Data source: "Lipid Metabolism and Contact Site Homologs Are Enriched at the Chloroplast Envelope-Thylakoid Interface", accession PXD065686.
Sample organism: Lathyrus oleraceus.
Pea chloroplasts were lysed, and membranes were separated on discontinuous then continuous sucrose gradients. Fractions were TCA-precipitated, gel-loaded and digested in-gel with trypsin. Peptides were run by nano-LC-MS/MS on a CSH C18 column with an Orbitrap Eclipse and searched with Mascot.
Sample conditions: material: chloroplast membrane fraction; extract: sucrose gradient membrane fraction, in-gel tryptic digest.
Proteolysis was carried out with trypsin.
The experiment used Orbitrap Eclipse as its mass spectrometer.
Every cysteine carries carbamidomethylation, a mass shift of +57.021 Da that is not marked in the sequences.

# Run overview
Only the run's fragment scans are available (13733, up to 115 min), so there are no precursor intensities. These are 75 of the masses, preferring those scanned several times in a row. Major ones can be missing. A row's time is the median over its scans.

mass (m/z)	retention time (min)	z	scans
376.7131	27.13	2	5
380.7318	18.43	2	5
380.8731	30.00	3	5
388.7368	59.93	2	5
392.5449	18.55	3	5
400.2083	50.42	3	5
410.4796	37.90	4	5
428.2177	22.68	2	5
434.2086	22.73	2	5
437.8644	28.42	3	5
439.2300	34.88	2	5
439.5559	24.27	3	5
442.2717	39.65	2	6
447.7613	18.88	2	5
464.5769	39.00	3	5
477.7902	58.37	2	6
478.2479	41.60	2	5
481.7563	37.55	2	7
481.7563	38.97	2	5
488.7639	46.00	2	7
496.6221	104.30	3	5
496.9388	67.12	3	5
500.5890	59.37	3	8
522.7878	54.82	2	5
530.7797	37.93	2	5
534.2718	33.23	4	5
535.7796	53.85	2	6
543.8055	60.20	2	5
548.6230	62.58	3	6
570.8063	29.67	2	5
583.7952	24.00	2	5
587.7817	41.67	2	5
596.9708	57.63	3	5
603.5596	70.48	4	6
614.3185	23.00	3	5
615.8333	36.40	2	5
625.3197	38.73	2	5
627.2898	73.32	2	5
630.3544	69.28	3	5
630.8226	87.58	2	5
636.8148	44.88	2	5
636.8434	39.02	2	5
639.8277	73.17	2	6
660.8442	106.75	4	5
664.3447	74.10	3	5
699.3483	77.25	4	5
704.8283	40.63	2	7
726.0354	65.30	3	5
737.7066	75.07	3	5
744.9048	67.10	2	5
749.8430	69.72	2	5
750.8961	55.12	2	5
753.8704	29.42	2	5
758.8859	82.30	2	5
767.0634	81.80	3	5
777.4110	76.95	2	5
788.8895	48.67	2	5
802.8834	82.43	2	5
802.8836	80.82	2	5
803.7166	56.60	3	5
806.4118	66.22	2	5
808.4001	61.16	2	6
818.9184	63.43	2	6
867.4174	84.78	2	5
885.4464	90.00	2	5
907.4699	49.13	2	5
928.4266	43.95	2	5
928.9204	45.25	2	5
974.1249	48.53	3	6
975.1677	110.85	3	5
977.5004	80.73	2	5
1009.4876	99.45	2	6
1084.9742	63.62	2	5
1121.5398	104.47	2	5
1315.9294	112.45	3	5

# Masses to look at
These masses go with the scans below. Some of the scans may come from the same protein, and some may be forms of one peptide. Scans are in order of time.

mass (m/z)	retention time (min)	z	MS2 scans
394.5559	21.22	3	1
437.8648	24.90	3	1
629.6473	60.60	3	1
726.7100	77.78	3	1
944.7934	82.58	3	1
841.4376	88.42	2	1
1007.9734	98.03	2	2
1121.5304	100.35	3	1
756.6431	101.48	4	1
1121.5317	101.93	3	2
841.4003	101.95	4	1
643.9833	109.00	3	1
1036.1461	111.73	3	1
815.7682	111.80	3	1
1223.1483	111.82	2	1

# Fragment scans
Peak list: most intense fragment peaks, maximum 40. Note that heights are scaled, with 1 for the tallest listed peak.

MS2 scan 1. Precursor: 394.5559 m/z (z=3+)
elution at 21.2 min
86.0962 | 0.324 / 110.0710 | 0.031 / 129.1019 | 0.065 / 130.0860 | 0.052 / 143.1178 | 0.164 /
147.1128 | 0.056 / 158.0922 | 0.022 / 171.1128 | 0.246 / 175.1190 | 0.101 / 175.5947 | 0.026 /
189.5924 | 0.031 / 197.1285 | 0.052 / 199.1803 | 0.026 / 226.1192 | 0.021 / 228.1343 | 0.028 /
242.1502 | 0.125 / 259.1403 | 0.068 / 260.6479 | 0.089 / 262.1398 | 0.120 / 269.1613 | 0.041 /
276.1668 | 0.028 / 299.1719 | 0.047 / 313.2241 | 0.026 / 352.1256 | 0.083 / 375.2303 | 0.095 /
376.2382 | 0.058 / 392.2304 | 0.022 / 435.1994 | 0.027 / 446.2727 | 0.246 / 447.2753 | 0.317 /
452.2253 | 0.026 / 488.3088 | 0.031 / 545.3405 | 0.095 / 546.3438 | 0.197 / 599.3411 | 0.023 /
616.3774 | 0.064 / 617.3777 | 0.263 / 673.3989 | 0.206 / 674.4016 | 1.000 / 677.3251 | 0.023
Top candidate: KEHGIELIDK, probability 0.99
Protein: peptidylprolyl isomerase (KIW84_011487, A0A9D5BF26)
Ion assignments:
147.1128 → y1 +K
262.1398 → y2 +D
488.3088 → y4 +LI
452.2253 → b4
129.1019 → y1-H2O
130.0860 → y1-NH3
599.3411 → y5-H2O
189.5924 → b3-NH3(2+)
435.1994 → b4-NH3
677.3251 → b6-NH3
86.0962 → immonium L/I
110.0710 → immonium H
Probably co-isolated: IGAVAVTR (2+), giving b2 171.1128, y1 175.1190, b3 242.1502, y2 276.1668, y4 446.2727, y5 545.3405, y6 616.3774, y7 673.3989

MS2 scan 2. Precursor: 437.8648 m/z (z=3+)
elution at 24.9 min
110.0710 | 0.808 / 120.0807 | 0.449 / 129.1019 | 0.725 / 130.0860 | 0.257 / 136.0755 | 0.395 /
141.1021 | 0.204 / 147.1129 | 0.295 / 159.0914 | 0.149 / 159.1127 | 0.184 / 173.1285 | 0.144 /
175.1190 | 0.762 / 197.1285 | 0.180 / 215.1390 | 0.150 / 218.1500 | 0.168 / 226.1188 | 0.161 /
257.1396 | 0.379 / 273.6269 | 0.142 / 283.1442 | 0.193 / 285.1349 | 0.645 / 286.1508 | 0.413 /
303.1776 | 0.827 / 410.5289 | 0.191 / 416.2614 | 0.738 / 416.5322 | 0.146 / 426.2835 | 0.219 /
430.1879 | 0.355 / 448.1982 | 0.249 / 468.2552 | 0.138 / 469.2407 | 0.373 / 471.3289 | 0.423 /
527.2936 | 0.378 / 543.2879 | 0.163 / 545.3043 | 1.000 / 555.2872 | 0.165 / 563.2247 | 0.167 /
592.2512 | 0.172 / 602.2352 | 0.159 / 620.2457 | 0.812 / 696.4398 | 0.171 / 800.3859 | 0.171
Top candidate: HFYDGM(ox)EIQR, probability 0.99
Protein: peptidylprolyl isomerase (KIW84_011487, A0A9D5BF26)
Ion assignments:
175.1190 → y1 +R
303.1776 → y2 +Q
416.2614 → y3 +I
545.3043 → y4 +E
285.1349 → b2 +HF
448.1982 → b3 +Y
563.2247 → b4 +D
620.2457 → b5 +G
286.1508 → y2-NH3
527.2936 → y4-H2O
800.3859 → y7-CH4SO
430.1879 → b3-H2O
602.2352 → b5-H2O
257.1396 → a2
592.2512 → a5
416.5322 → p-CH4SO(3+)
110.0710 → immonium H
120.0807 → immonium F
136.0755 → immonium Y

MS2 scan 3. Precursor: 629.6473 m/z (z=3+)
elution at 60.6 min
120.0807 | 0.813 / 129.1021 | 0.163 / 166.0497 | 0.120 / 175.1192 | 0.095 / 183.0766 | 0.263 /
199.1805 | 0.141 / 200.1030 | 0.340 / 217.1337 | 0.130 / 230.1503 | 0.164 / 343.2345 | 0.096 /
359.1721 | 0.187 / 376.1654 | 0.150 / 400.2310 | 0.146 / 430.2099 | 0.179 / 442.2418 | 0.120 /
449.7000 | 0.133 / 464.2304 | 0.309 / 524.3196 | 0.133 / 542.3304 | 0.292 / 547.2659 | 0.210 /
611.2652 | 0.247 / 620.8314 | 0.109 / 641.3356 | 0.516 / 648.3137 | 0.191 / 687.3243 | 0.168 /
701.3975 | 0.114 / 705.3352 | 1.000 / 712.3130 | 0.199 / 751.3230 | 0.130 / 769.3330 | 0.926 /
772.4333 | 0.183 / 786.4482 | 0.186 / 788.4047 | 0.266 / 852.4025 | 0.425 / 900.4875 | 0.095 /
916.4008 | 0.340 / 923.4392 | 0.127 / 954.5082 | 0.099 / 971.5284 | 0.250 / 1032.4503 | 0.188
Top candidate: AQTKLPFNAFGTM(ox)AM(ox)AR, probability 0.99
Protein: peptidylprolyl isomerase (KIW84_011487, A0A9D5BF26)
Ion assignments:
175.1192 → y1 +R
464.2304 → y4 +AM(ox)A
611.2652 → y5 +M(ox)
712.3130 → y6 +T
769.3330 → y7 +G
916.4008 → y8 +F
200.1030 → b2 +AQ
542.3304 → b5 +TKL
786.4482 → b7 +PF
900.4875 → b8 +N
971.5284 → b9 +A
376.1654 → y3-NH3
400.2310 → y4-CH4SO
547.2659 → y5-CH4SO
648.3137 → y6-CH4SO
705.3352 → y7-CH4SO
751.3230 → y7-H2O
852.4025 → y8-CH4SO
449.7000 → y8-H2O(2+)
923.4392 → y9-CH4SO
183.0766 → b2-NH3
524.3196 → b5-H2O
442.2418 → b8-NH3(2+)
954.5082 → b9-NH3
230.1503 → int(TK)
343.2345 → int(TKL)
359.1721 → int(PFN)
430.2099 → int(PFNA)
120.0807 → immonium F

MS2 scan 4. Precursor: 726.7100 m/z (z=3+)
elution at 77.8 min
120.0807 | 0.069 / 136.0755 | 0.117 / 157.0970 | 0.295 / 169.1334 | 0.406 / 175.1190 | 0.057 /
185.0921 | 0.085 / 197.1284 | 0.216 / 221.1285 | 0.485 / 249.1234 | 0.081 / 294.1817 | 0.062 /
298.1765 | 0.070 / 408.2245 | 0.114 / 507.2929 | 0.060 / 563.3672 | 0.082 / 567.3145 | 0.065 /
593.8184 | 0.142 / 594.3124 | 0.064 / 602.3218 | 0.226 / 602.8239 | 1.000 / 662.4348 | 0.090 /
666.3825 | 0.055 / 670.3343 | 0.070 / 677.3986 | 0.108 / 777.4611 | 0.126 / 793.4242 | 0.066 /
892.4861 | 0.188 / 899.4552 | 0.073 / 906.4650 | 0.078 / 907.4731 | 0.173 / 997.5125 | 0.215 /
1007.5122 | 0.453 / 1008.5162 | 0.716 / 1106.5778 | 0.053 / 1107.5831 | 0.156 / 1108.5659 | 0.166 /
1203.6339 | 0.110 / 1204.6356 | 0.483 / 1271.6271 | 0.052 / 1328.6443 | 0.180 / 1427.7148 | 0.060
Top candidate: SPPVLQEVGYTDN(deam)DVFIKR, probability 0.99
Protein: signal peptidase I (KIW84_070406, A0A9D4ZUE7)
Ion assignments:
175.1190 → y1 +R
563.3672 → y4 +FIK
662.4348 → y5 +V
777.4611 → y6 +D
892.4861 → y7 +N(deam)
1007.5122 → y8 +D
1108.5659 → y9 +T
1271.6271 → y10 +Y
1328.6443 → y11 +G
1427.7148 → y12 +V
899.4552 → y15(2+) +LQE
997.5125 → y17(2+) +PV
185.0921 → b2 +SP
157.0970 → a2
294.1817 → int(PPV)
567.3145 → int(PVLQE)
666.3825 → int(PVLQEV)
120.0807 → immonium F
136.0755 → immonium Y

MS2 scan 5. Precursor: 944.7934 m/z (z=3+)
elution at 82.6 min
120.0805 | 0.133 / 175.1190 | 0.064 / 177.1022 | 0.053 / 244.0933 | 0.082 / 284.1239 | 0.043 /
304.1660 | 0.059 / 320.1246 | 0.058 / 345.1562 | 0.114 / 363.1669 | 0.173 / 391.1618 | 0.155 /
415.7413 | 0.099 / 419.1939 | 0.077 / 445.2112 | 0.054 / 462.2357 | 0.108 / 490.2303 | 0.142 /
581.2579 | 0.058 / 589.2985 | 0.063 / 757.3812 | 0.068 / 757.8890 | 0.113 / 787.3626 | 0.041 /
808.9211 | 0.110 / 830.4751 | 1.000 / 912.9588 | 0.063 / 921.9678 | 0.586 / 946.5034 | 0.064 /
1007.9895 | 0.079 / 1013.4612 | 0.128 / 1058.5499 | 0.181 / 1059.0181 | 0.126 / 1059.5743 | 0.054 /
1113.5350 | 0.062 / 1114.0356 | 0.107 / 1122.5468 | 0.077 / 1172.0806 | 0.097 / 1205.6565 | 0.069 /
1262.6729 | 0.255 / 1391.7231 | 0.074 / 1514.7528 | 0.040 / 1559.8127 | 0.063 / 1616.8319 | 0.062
Top candidate: ADGFVVQTGDPEGPAEGFIDPSTEKIR, probability 0.99
Protein: peptidylprolyl isomerase (KIW84_011487, A0A9D5BF26)
Ion assignments:
175.1190 → y1 +R
830.4751 → y7
415.7413 → y7(2+)
1205.6565 → y10 +FID
1262.6729 → y11 +G
1391.7231 → y12 +E
1559.8127 → y14 +PA
1616.8319 → y15 +G
808.9211 → y15(2+)
921.9678 → y17(2+) +PE
1007.9895 → y19(2+) +GD
1122.5468 → y21(2+) +QT
1172.0806 → y22(2+) +V
244.0933 → b3 +ADG
391.1618 → b4 +F
490.2303 → b5 +V
589.2985 → b6 +V
912.9588 → y17-H2O(2+)
1113.5350 → y21-H2O(2+)
1114.0356 → y21-NH3(2+)
363.1669 → a4
462.2357 → a5
284.1239 → int(PEG)
304.1660 → int(GFV)
320.1246 → int(DGF)
419.1939 → int(DGFV)
581.2579 → int(PEGPAE)
120.0805 → immonium F

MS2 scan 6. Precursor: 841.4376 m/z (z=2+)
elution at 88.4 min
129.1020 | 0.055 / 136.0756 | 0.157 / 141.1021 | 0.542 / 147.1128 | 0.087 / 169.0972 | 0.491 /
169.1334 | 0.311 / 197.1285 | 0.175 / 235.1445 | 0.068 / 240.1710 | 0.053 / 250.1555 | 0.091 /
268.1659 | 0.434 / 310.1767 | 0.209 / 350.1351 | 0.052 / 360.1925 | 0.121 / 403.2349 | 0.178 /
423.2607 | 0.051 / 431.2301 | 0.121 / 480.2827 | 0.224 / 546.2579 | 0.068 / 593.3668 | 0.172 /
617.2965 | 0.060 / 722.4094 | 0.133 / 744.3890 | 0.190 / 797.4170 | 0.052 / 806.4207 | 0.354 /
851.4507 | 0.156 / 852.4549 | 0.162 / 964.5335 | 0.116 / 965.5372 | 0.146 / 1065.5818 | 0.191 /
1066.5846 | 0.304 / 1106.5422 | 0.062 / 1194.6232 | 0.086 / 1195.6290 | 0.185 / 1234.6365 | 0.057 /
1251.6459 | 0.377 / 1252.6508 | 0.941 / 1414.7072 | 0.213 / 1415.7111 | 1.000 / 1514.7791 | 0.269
Top candidate: APVYGETLEELGLYK, probability 0.99
Protein: peptidylprolyl isomerase (KIW84_011487, A0A9D5BF26)
Ion assignments:
147.1128 → y1 +K
310.1767 → y2 +Y
423.2607 → y3 +L
480.2827 → y4 +G
593.3668 → y5 +L
722.4094 → y6 +E
851.4507 → y7 +E
964.5335 → y8 +L
1065.5818 → y9 +T
1194.6232 → y10 +E
1251.6459 → y11 +G
1414.7072 → y12 +Y
169.0972 → b2 +AP
268.1659 → b3 +V
431.2301 → b4 +Y
617.2965 → b6 +GE
129.1020 → y1-H2O
250.1555 → b3-H2O
141.1021 → a2
240.1710 → a3
403.2349 → a4
169.1334 → int(PV-CO)
197.1285 → int(PV)
350.1351 → int(YGE)
360.1925 → int(PVY)
546.2579 → int(PVYGE)
136.0756 → immonium Y
852.4549 → y7 13C

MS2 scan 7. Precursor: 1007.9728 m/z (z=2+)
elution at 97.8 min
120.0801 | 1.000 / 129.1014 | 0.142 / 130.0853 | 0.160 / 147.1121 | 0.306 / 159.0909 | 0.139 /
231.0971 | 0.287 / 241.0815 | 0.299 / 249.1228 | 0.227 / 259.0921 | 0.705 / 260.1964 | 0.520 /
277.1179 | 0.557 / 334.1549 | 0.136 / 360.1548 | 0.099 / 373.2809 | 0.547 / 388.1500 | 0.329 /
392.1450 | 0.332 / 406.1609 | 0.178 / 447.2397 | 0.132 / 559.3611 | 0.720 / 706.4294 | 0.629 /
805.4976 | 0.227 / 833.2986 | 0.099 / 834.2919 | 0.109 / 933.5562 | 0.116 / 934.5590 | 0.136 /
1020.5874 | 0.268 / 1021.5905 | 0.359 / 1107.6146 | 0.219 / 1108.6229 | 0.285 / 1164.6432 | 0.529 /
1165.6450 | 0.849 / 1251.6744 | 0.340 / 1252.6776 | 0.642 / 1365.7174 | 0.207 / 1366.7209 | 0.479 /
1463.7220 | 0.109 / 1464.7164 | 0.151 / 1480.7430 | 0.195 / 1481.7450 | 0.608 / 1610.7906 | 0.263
Top candidate: EEFEDNSGSSQVFWLLK, probability 0.99
Protein: peptidylprolyl isomerase (KIW84_011487, A0A9D5BF26)
Ion assignments:
147.1121 → y1 +K
260.1964 → y2 +L
373.2809 → y3 +L
559.3611 → y4 +W
706.4294 → y5 +F
805.4976 → y6 +V
933.5562 → y7 +Q
1020.5874 → y8 +S
1107.6146 → y9 +S
1164.6432 → y10 +G
1251.6744 → y11 +S
1365.7174 → y12 +N
1480.7430 → y13 +D
259.0921 → b2 +EE
406.1609 → b3 +F
129.1014 → y1-H2O
130.0853 → y1-NH3
1463.7220 → y13-NH3
241.0815 → b2-H2O
388.1500 → b3-H2O
833.2986 → b7-H2O
231.0971 → a2
249.1228 → int(EF-CO)
277.1179 → int(EF)
334.1549 → int(FW)
392.1450 → int(FED)
447.2397 → int(FWL)
120.0801 → immonium F
159.0909 → immonium W
934.5590 → y7 13C
1108.6229 → y9 13C
1464.7164 → y13-NH3 13C

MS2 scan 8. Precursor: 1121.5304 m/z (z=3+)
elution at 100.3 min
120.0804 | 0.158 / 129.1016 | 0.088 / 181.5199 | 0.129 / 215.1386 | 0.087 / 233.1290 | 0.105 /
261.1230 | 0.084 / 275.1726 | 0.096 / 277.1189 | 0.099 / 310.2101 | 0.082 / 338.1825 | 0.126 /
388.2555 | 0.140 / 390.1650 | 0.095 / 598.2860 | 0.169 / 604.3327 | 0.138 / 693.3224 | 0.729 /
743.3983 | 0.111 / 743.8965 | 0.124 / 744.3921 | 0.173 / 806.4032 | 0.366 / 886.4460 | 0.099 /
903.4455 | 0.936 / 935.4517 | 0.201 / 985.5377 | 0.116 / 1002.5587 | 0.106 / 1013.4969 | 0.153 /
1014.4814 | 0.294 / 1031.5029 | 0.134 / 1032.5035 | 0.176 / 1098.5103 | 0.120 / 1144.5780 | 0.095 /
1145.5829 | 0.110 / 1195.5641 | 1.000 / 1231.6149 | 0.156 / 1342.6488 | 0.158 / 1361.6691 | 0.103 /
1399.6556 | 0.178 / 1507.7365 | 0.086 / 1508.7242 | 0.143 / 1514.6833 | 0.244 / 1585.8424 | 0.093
Top candidate: QKELLQYVGGIEEDM(ox)VDGFPYELPEEYR, probability 0.90
Protein: peptidylprolyl isomerase (KIW84_011487, A0A9D5BF26)
Ion assignments:
338.1825 → y2 +YR
693.3224 → y5 +PEE
806.4032 → y6 +L
935.4517 → y7 +E
1098.5103 → y8 +Y
1195.5641 → y9 +P
598.2860 → y9(2+)
1399.6556 → y11 +GF
1514.6833 → y12 +D
1002.5587 → b8
744.3921 → b13(2+)
120.0804 → b2-H2O(2+)
985.5377 → b8-NH3
233.1290 → int(PY-CO)
261.1230 → int(PY)
390.1650 → int(PYE)
Probably co-isolated: ITLSVTQTKPETGEVIGVFESIQPSDTDLGAK (3+), giving b2 215.1386, y3 275.1726, y4 388.2555, y6 604.3327, y9 903.4455, y10 1031.5029, y12 1231.6149, y14 1507.7365

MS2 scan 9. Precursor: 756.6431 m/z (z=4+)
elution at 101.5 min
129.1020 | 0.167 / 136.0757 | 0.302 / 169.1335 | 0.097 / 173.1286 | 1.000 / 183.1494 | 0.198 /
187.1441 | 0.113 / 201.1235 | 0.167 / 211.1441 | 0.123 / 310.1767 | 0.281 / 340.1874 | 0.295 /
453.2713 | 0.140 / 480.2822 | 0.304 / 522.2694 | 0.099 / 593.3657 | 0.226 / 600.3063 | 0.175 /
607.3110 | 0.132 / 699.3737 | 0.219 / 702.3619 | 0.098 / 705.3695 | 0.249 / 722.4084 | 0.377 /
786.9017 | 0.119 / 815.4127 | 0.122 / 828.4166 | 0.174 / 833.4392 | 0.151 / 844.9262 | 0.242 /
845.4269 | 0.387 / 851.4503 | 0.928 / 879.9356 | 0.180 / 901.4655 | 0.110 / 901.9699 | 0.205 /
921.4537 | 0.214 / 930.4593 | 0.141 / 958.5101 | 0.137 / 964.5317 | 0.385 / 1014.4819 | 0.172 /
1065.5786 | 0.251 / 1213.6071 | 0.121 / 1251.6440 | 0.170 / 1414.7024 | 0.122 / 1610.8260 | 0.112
Against scan 6, the neutral mass is about 1341.68 Da heavier. Recurring here: scan 6's y4, y5, y6, y7, y8, y9, y11 and y12.
Top candidate: TVPLEIM(ox)VEGEKAPVYGETLEELGLYK, probability 0.90
Protein: peptidylprolyl isomerase (KIW84_011487, A0A9D5BF26)
Ion assignments:
310.1767 → y2 +YK
480.2822 → y4 +GL
593.3657 → y5 +L
722.4084 → y6 +E
851.4503 → y7 +E
964.5317 → y8 +L
1065.5786 → y9 +T
1251.6440 → y11 +GE
1414.7024 → y12 +Y
1610.8260 → y14 +PV
201.1235 → b2 +TV
129.1020 → y1-H2O
833.4392 → y7-H2O
173.1286 → a2
183.1494 → int(PL-CO)
211.1441 → int(PL)
340.1874 → int(PLE)
453.2713 → int(PLEI)
600.3063 → int(PLEIM(ox))
699.3737 → int(PLEIM(ox)V)
136.0757 → immonium Y

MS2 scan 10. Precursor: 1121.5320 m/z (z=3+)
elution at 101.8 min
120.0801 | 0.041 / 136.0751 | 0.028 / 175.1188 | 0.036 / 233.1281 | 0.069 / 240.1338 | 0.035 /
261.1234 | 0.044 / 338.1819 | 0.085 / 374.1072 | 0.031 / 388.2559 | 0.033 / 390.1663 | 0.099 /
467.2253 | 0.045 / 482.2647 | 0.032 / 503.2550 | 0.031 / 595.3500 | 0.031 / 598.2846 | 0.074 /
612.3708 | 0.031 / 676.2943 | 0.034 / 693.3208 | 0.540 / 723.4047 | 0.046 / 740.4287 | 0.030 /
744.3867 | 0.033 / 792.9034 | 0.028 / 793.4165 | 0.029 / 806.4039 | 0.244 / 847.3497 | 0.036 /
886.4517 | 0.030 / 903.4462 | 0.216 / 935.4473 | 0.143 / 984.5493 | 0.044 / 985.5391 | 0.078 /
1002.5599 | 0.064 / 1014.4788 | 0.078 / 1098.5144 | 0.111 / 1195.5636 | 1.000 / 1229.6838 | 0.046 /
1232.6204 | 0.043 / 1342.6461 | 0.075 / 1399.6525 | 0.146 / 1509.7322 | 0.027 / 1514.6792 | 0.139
The same precursor as scan 8. Recurring here: scan 8's y5, y6, y7, y8, y9, y9(2+), y11 and y12.
Top candidate: QKELLQYVGGIEEDM(ox)VDGFPYELPEEYR, probability 0.99
Protein: peptidylprolyl isomerase (KIW84_011487, A0A9D5BF26)
Ion assignments:
175.1188 → y1 +R
338.1819 → y2 +Y
467.2253 → y3 +E
693.3208 → y5 +PE
806.4039 → y6 +L
935.4473 → y7 +E
1098.5144 → y8 +Y
1195.5636 → y9 +P
598.2846 → y9(2+)
1399.6525 → y11 +GF
1514.6792 → y12 +D
612.3708 → b5
740.4287 → b6 +Q
1002.5599 → b8 +YV
1229.6838 → b11 +GGI
744.3867 → b13(2+) +EE
676.2943 → y5-NH3
240.1338 → b2-NH3
120.0801 → b2-H2O(2+)
482.2647 → b4-NH3
595.3500 → b5-NH3
723.4047 → b6-NH3
984.5493 → b8-H2O
985.5391 → b8-NH3
792.9034 → b14-H2O(2+)
233.1281 → int(PY-CO)
261.1234 → int(PY)
390.1663 → int(PYE)
136.0751 → immonium Y

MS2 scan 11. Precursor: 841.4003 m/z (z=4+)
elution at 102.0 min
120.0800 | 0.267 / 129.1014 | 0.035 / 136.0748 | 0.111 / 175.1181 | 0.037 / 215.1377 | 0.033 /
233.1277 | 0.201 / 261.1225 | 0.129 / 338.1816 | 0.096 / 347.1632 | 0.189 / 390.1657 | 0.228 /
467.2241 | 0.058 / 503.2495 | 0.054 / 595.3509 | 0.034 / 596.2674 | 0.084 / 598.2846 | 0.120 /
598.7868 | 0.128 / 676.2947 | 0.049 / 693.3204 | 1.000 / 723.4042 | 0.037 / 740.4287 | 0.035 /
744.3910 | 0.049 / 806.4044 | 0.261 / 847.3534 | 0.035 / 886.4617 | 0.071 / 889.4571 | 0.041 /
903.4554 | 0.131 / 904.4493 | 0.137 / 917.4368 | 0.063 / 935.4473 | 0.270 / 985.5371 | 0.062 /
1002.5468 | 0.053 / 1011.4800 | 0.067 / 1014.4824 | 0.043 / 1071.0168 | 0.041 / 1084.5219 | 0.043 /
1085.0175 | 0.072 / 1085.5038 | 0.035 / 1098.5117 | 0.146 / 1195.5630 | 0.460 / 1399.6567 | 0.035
Same neutral mass as scan 10, at another charge and at about the same time. Shared peaks include scan 10's y3, y5, y6, y7, y8, y9, y9(2+) and y11.
Top candidate: QKELLQYVGGIEEDM(ox)VDGFPYELPEEYR, probability 0.90
Protein: peptidylprolyl isomerase (KIW84_011487, A0A9D5BF26)
Ion assignments:
175.1181 → y1 +R
338.1816 → y2 +Y
467.2241 → y3 +E
596.2674 → y4 +E
693.3204 → y5 +P
347.1632 → y5(2+)
806.4044 → y6 +L
935.4473 → y7 +E
1098.5117 → y8 +Y
1195.5630 → y9 +P
598.2846 → y9(2+)
1399.6567 → y11 +GF
740.4287 → b6
744.3910 → b13(2+)
1084.5219 → b19(2+)
676.2947 → y5-NH3
917.4368 → y7-H2O
120.0800 → b2-H2O(2+)
595.3509 → b5-NH3
723.4042 → b6-NH3
886.4617 → b7-NH3
985.5371 → b8-NH3
233.1277 → int(PY-CO)
261.1225 → int(PY)
390.1657 → int(PYE)
503.2495 → int(PYEL)
136.0748 → immonium Y
598.7868 → y9(2+) 13C
1085.0175 → b19(2+) 13C

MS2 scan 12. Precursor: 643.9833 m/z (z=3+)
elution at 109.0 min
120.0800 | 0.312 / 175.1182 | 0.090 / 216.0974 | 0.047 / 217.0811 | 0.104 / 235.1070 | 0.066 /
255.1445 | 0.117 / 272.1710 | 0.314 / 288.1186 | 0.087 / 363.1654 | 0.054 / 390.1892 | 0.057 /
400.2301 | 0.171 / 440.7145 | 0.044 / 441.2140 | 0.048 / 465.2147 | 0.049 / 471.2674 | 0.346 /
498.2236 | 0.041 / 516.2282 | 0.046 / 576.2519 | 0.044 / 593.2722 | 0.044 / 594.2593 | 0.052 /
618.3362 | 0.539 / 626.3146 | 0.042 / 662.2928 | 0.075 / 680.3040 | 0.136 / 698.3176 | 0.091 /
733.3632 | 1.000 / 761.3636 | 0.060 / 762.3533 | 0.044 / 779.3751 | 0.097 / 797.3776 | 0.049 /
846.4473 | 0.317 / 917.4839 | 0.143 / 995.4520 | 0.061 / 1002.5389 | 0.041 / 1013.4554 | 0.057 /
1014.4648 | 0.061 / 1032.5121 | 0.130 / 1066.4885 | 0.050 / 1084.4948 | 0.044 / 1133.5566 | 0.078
Top candidate: QSFFTSVTDALDFAQPR, probability 0.99
Protein: GATA-type transcription activator N-terminal domain-containing protein (KIW84_052150, A0A9D4WP18)
Ion assignments:
175.1182 → y1 +R
272.1710 → y2 +P
400.2301 → y3 +Q
471.2674 → y4 +A
618.3362 → y5 +F
733.3632 → y6 +D
846.4473 → y7 +L
917.4839 → y8 +A
1032.5121 → y9 +D
1133.5566 → y10 +T
216.0974 → b2 +QS
363.1654 → b3 +F
698.3176 → b6 +FTS
797.3776 → b7 +V
1013.4554 → b9 +TD
1084.4948 → b10 +A
255.1445 → y2-NH3
593.2722 → b5-H2O
594.2593 → b5-NH3
680.3040 → b6-H2O
779.3751 → b7-H2O
995.4520 → b9-H2O
1066.4885 → b10-H2O
217.0811 → int(TD)
235.1070 → int(SF)
288.1186 → int(TDA)
120.0800 → immonium F
1014.4648 → b9 13C

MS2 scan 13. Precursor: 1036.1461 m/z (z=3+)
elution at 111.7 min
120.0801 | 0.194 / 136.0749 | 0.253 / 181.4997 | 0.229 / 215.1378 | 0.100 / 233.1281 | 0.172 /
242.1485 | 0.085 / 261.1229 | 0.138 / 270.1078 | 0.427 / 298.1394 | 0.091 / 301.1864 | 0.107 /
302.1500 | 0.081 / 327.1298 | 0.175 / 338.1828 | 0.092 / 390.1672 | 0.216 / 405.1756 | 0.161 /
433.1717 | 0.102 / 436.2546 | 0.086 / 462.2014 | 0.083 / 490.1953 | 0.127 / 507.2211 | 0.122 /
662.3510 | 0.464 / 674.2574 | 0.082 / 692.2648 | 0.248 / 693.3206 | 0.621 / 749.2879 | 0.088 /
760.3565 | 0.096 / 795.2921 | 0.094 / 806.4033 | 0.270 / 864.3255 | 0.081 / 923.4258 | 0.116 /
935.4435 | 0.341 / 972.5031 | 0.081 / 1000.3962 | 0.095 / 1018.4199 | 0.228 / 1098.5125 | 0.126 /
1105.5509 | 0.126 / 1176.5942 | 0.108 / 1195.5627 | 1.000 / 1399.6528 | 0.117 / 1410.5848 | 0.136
Compared with scan 8, the neutral mass is about 256.15 Da lighter. The peaks in common include scan 8's y2, y5, y6, y7, y8, y9 and y11.
Top candidate: ELLQYVGGIEEDM(ox)VDGFPYELPEEYR, probability 0.90
Protein: peptidylprolyl isomerase (KIW84_011487, A0A9D5BF26)
Ion assignments:
338.1828 → y2 +YR
693.3206 → y5 +PEE
806.4033 → y6 +L
935.4435 → y7 +E
1098.5125 → y8 +Y
1195.5627 → y9 +P
1399.6528 → y11 +GF
215.1378 → a2
233.1281 → int(PY-CO)
242.1485 → int(LQ)
261.1229 → int(PY)
302.1500 → int(GFP)
390.1672 → int(PYE)
120.0801 → immonium F
136.0749 → immonium Y

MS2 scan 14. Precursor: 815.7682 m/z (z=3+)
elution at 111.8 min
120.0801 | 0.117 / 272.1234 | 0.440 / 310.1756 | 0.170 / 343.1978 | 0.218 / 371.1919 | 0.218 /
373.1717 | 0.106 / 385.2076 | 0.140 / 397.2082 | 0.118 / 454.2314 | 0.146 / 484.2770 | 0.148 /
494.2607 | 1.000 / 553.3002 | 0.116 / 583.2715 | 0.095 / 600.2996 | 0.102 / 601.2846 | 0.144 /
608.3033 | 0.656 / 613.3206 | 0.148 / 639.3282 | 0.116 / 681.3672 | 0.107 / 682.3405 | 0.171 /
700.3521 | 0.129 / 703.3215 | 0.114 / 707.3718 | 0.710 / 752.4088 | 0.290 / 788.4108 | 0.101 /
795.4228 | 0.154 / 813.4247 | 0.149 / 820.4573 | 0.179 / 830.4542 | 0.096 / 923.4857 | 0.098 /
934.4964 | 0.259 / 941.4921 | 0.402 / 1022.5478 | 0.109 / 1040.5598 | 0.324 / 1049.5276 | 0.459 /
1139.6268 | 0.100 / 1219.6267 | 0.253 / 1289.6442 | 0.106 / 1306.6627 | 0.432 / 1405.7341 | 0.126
Top candidate: VGDVIESIQVVSGLDNLVNPSYK, probability 0.99
Protein: peptidylprolyl isomerase (KIW84_011487, A0A9D5BF26)
Ion assignments:
310.1756 → y2 +YK
397.2082 → y3 +S
494.2607 → y4 +P
608.3033 → y5 +N
707.3718 → y6 +V
820.4573 → y7 +L
934.4964 → y8 +N
1049.5276 → y9 +D
1219.6267 → y11 +GL
1306.6627 → y12 +S
1405.7341 → y13 +V
272.1234 → b3 +VGD
371.1919 → b4 +V
484.2770 → b5 +I
613.3206 → b6 +E
700.3521 → b7 +S
813.4247 → b8 +I
941.4921 → b9 +Q
1040.5598 → b10 +V
1139.6268 → b11 +V
1289.6442 → y12-NH3
682.3405 → b7-H2O
795.4228 → b8-H2O
923.4857 → b9-H2O
1022.5478 → b10-H2O
343.1978 → a4
373.1717 → int(SGLD)
385.2076 → int(GDVI)

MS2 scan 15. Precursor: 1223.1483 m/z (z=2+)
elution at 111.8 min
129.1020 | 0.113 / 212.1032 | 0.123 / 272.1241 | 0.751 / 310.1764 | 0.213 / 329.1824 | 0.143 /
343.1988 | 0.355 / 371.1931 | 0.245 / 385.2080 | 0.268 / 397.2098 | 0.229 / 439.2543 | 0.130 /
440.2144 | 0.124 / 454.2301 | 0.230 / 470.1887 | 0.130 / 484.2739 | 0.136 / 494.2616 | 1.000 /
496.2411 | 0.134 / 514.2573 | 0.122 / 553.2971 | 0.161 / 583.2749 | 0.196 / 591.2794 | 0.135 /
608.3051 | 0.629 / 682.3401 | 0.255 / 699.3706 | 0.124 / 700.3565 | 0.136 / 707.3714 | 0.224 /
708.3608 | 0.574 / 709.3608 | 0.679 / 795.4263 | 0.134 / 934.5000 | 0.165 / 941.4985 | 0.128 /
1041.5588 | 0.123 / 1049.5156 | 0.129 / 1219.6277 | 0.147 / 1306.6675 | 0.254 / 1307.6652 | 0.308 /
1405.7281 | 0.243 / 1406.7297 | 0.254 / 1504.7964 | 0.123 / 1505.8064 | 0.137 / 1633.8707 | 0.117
Same neutral mass as scan 14, at another charge and at about the same time. Recurring here: that scan's y4, y5, y6, y8, y9, y11, y12 and y13.
Top candidate: VGDVIESIQVVSGLDNLVNPSYK, probability 0.99
Protein: peptidylprolyl isomerase (KIW84_011487, A0A9D5BF26)
Ion assignments:
310.1764 → y2 +YK
397.2098 → y3 +S
494.2616 → y4 +P
608.3051 → y5 +N
707.3714 → y6 +V
934.5000 → y8 +NL
1049.5156 → y9 +D
1219.6277 → y11 +GL
1306.6675 → y12 +S
1405.7281 → y13 +V
1504.7964 → y14 +V
272.1241 → b3 +VGD
371.1931 → b4 +V
484.2739 → b5 +I
700.3565 → b7 +ES
941.4985 → b9 +IQ
591.2794 → y5-NH3
682.3401 → b7-H2O
795.4263 → b8-H2O
129.1020 → a2
343.1988 → a4
212.1032 → int(NP)
329.1824 → int(SIQ)
385.2080 → int(GDVI)
1307.6652 → y12 13C
1406.7297 → y13 13C
1505.8064 → y14 13C

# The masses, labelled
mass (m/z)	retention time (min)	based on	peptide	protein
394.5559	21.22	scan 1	KEHGIELIDK	peptidylprolyl isomerase (A0A9D5BF26)
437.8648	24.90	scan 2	HFYDGM(ox)EIQR	peptidylprolyl isomerase (A0A9D5BF26)
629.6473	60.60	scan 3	AQTKLPFNAFGTM(ox)AM(ox)AR	peptidylprolyl isomerase (A0A9D5BF26)
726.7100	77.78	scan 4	SPPVLQEVGYTDN(deam)DVFIKR	signal peptidase I (A0A9D4ZUE7)
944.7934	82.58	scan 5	ADGFVVQTGDPEGPAEGFIDPSTEKIR	peptidylprolyl isomerase (A0A9D5BF26)
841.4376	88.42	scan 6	APVYGETLEELGLYK	peptidylprolyl isomerase (A0A9D5BF26)
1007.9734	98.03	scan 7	EEFEDNSGSSQVFWLLK	peptidylprolyl isomerase (A0A9D5BF26)
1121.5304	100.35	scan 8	QKELLQYVGGIEEDM(ox)VDGFPYELPEEYR	peptidylprolyl isomerase (A0A9D5BF26)
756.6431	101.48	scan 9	TVPLEIM(ox)VEGEKAPVYGETLEELGLYK	peptidylprolyl isomerase (A0A9D5BF26)
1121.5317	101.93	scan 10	QKELLQYVGGIEEDM(ox)VDGFPYELPEEYR	peptidylprolyl isomerase (A0A9D5BF26)
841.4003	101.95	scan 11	QKELLQYVGGIEEDM(ox)VDGFPYELPEEYR	peptidylprolyl isomerase (A0A9D5BF26)
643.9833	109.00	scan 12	QSFFTSVTDALDFAQPR	GATA-type transcription activator N-terminal domain-containing protein (A0A9D4WP18)
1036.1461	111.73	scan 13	ELLQYVGGIEEDM(ox)VDGFPYELPEEYR	peptidylprolyl isomerase (A0A9D5BF26)
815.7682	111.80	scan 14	VGDVIESIQVVSGLDNLVNPSYK	peptidylprolyl isomerase (A0A9D5BF26)
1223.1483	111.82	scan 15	VGDVIESIQVVSGLDNLVNPSYK	peptidylprolyl isomerase (A0A9D5BF26)

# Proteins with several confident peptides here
- Scans 1, 2, 3, 5, 6, 7, 8, 9, 10, 11, 13, 14 and 15: 10 peptides of peptidylprolyl isomerase (KIW84_011487, A0A9D5BF26). These scans cover residues 186-195, 219-246, 297-394 and 428-450 of its 453 residues.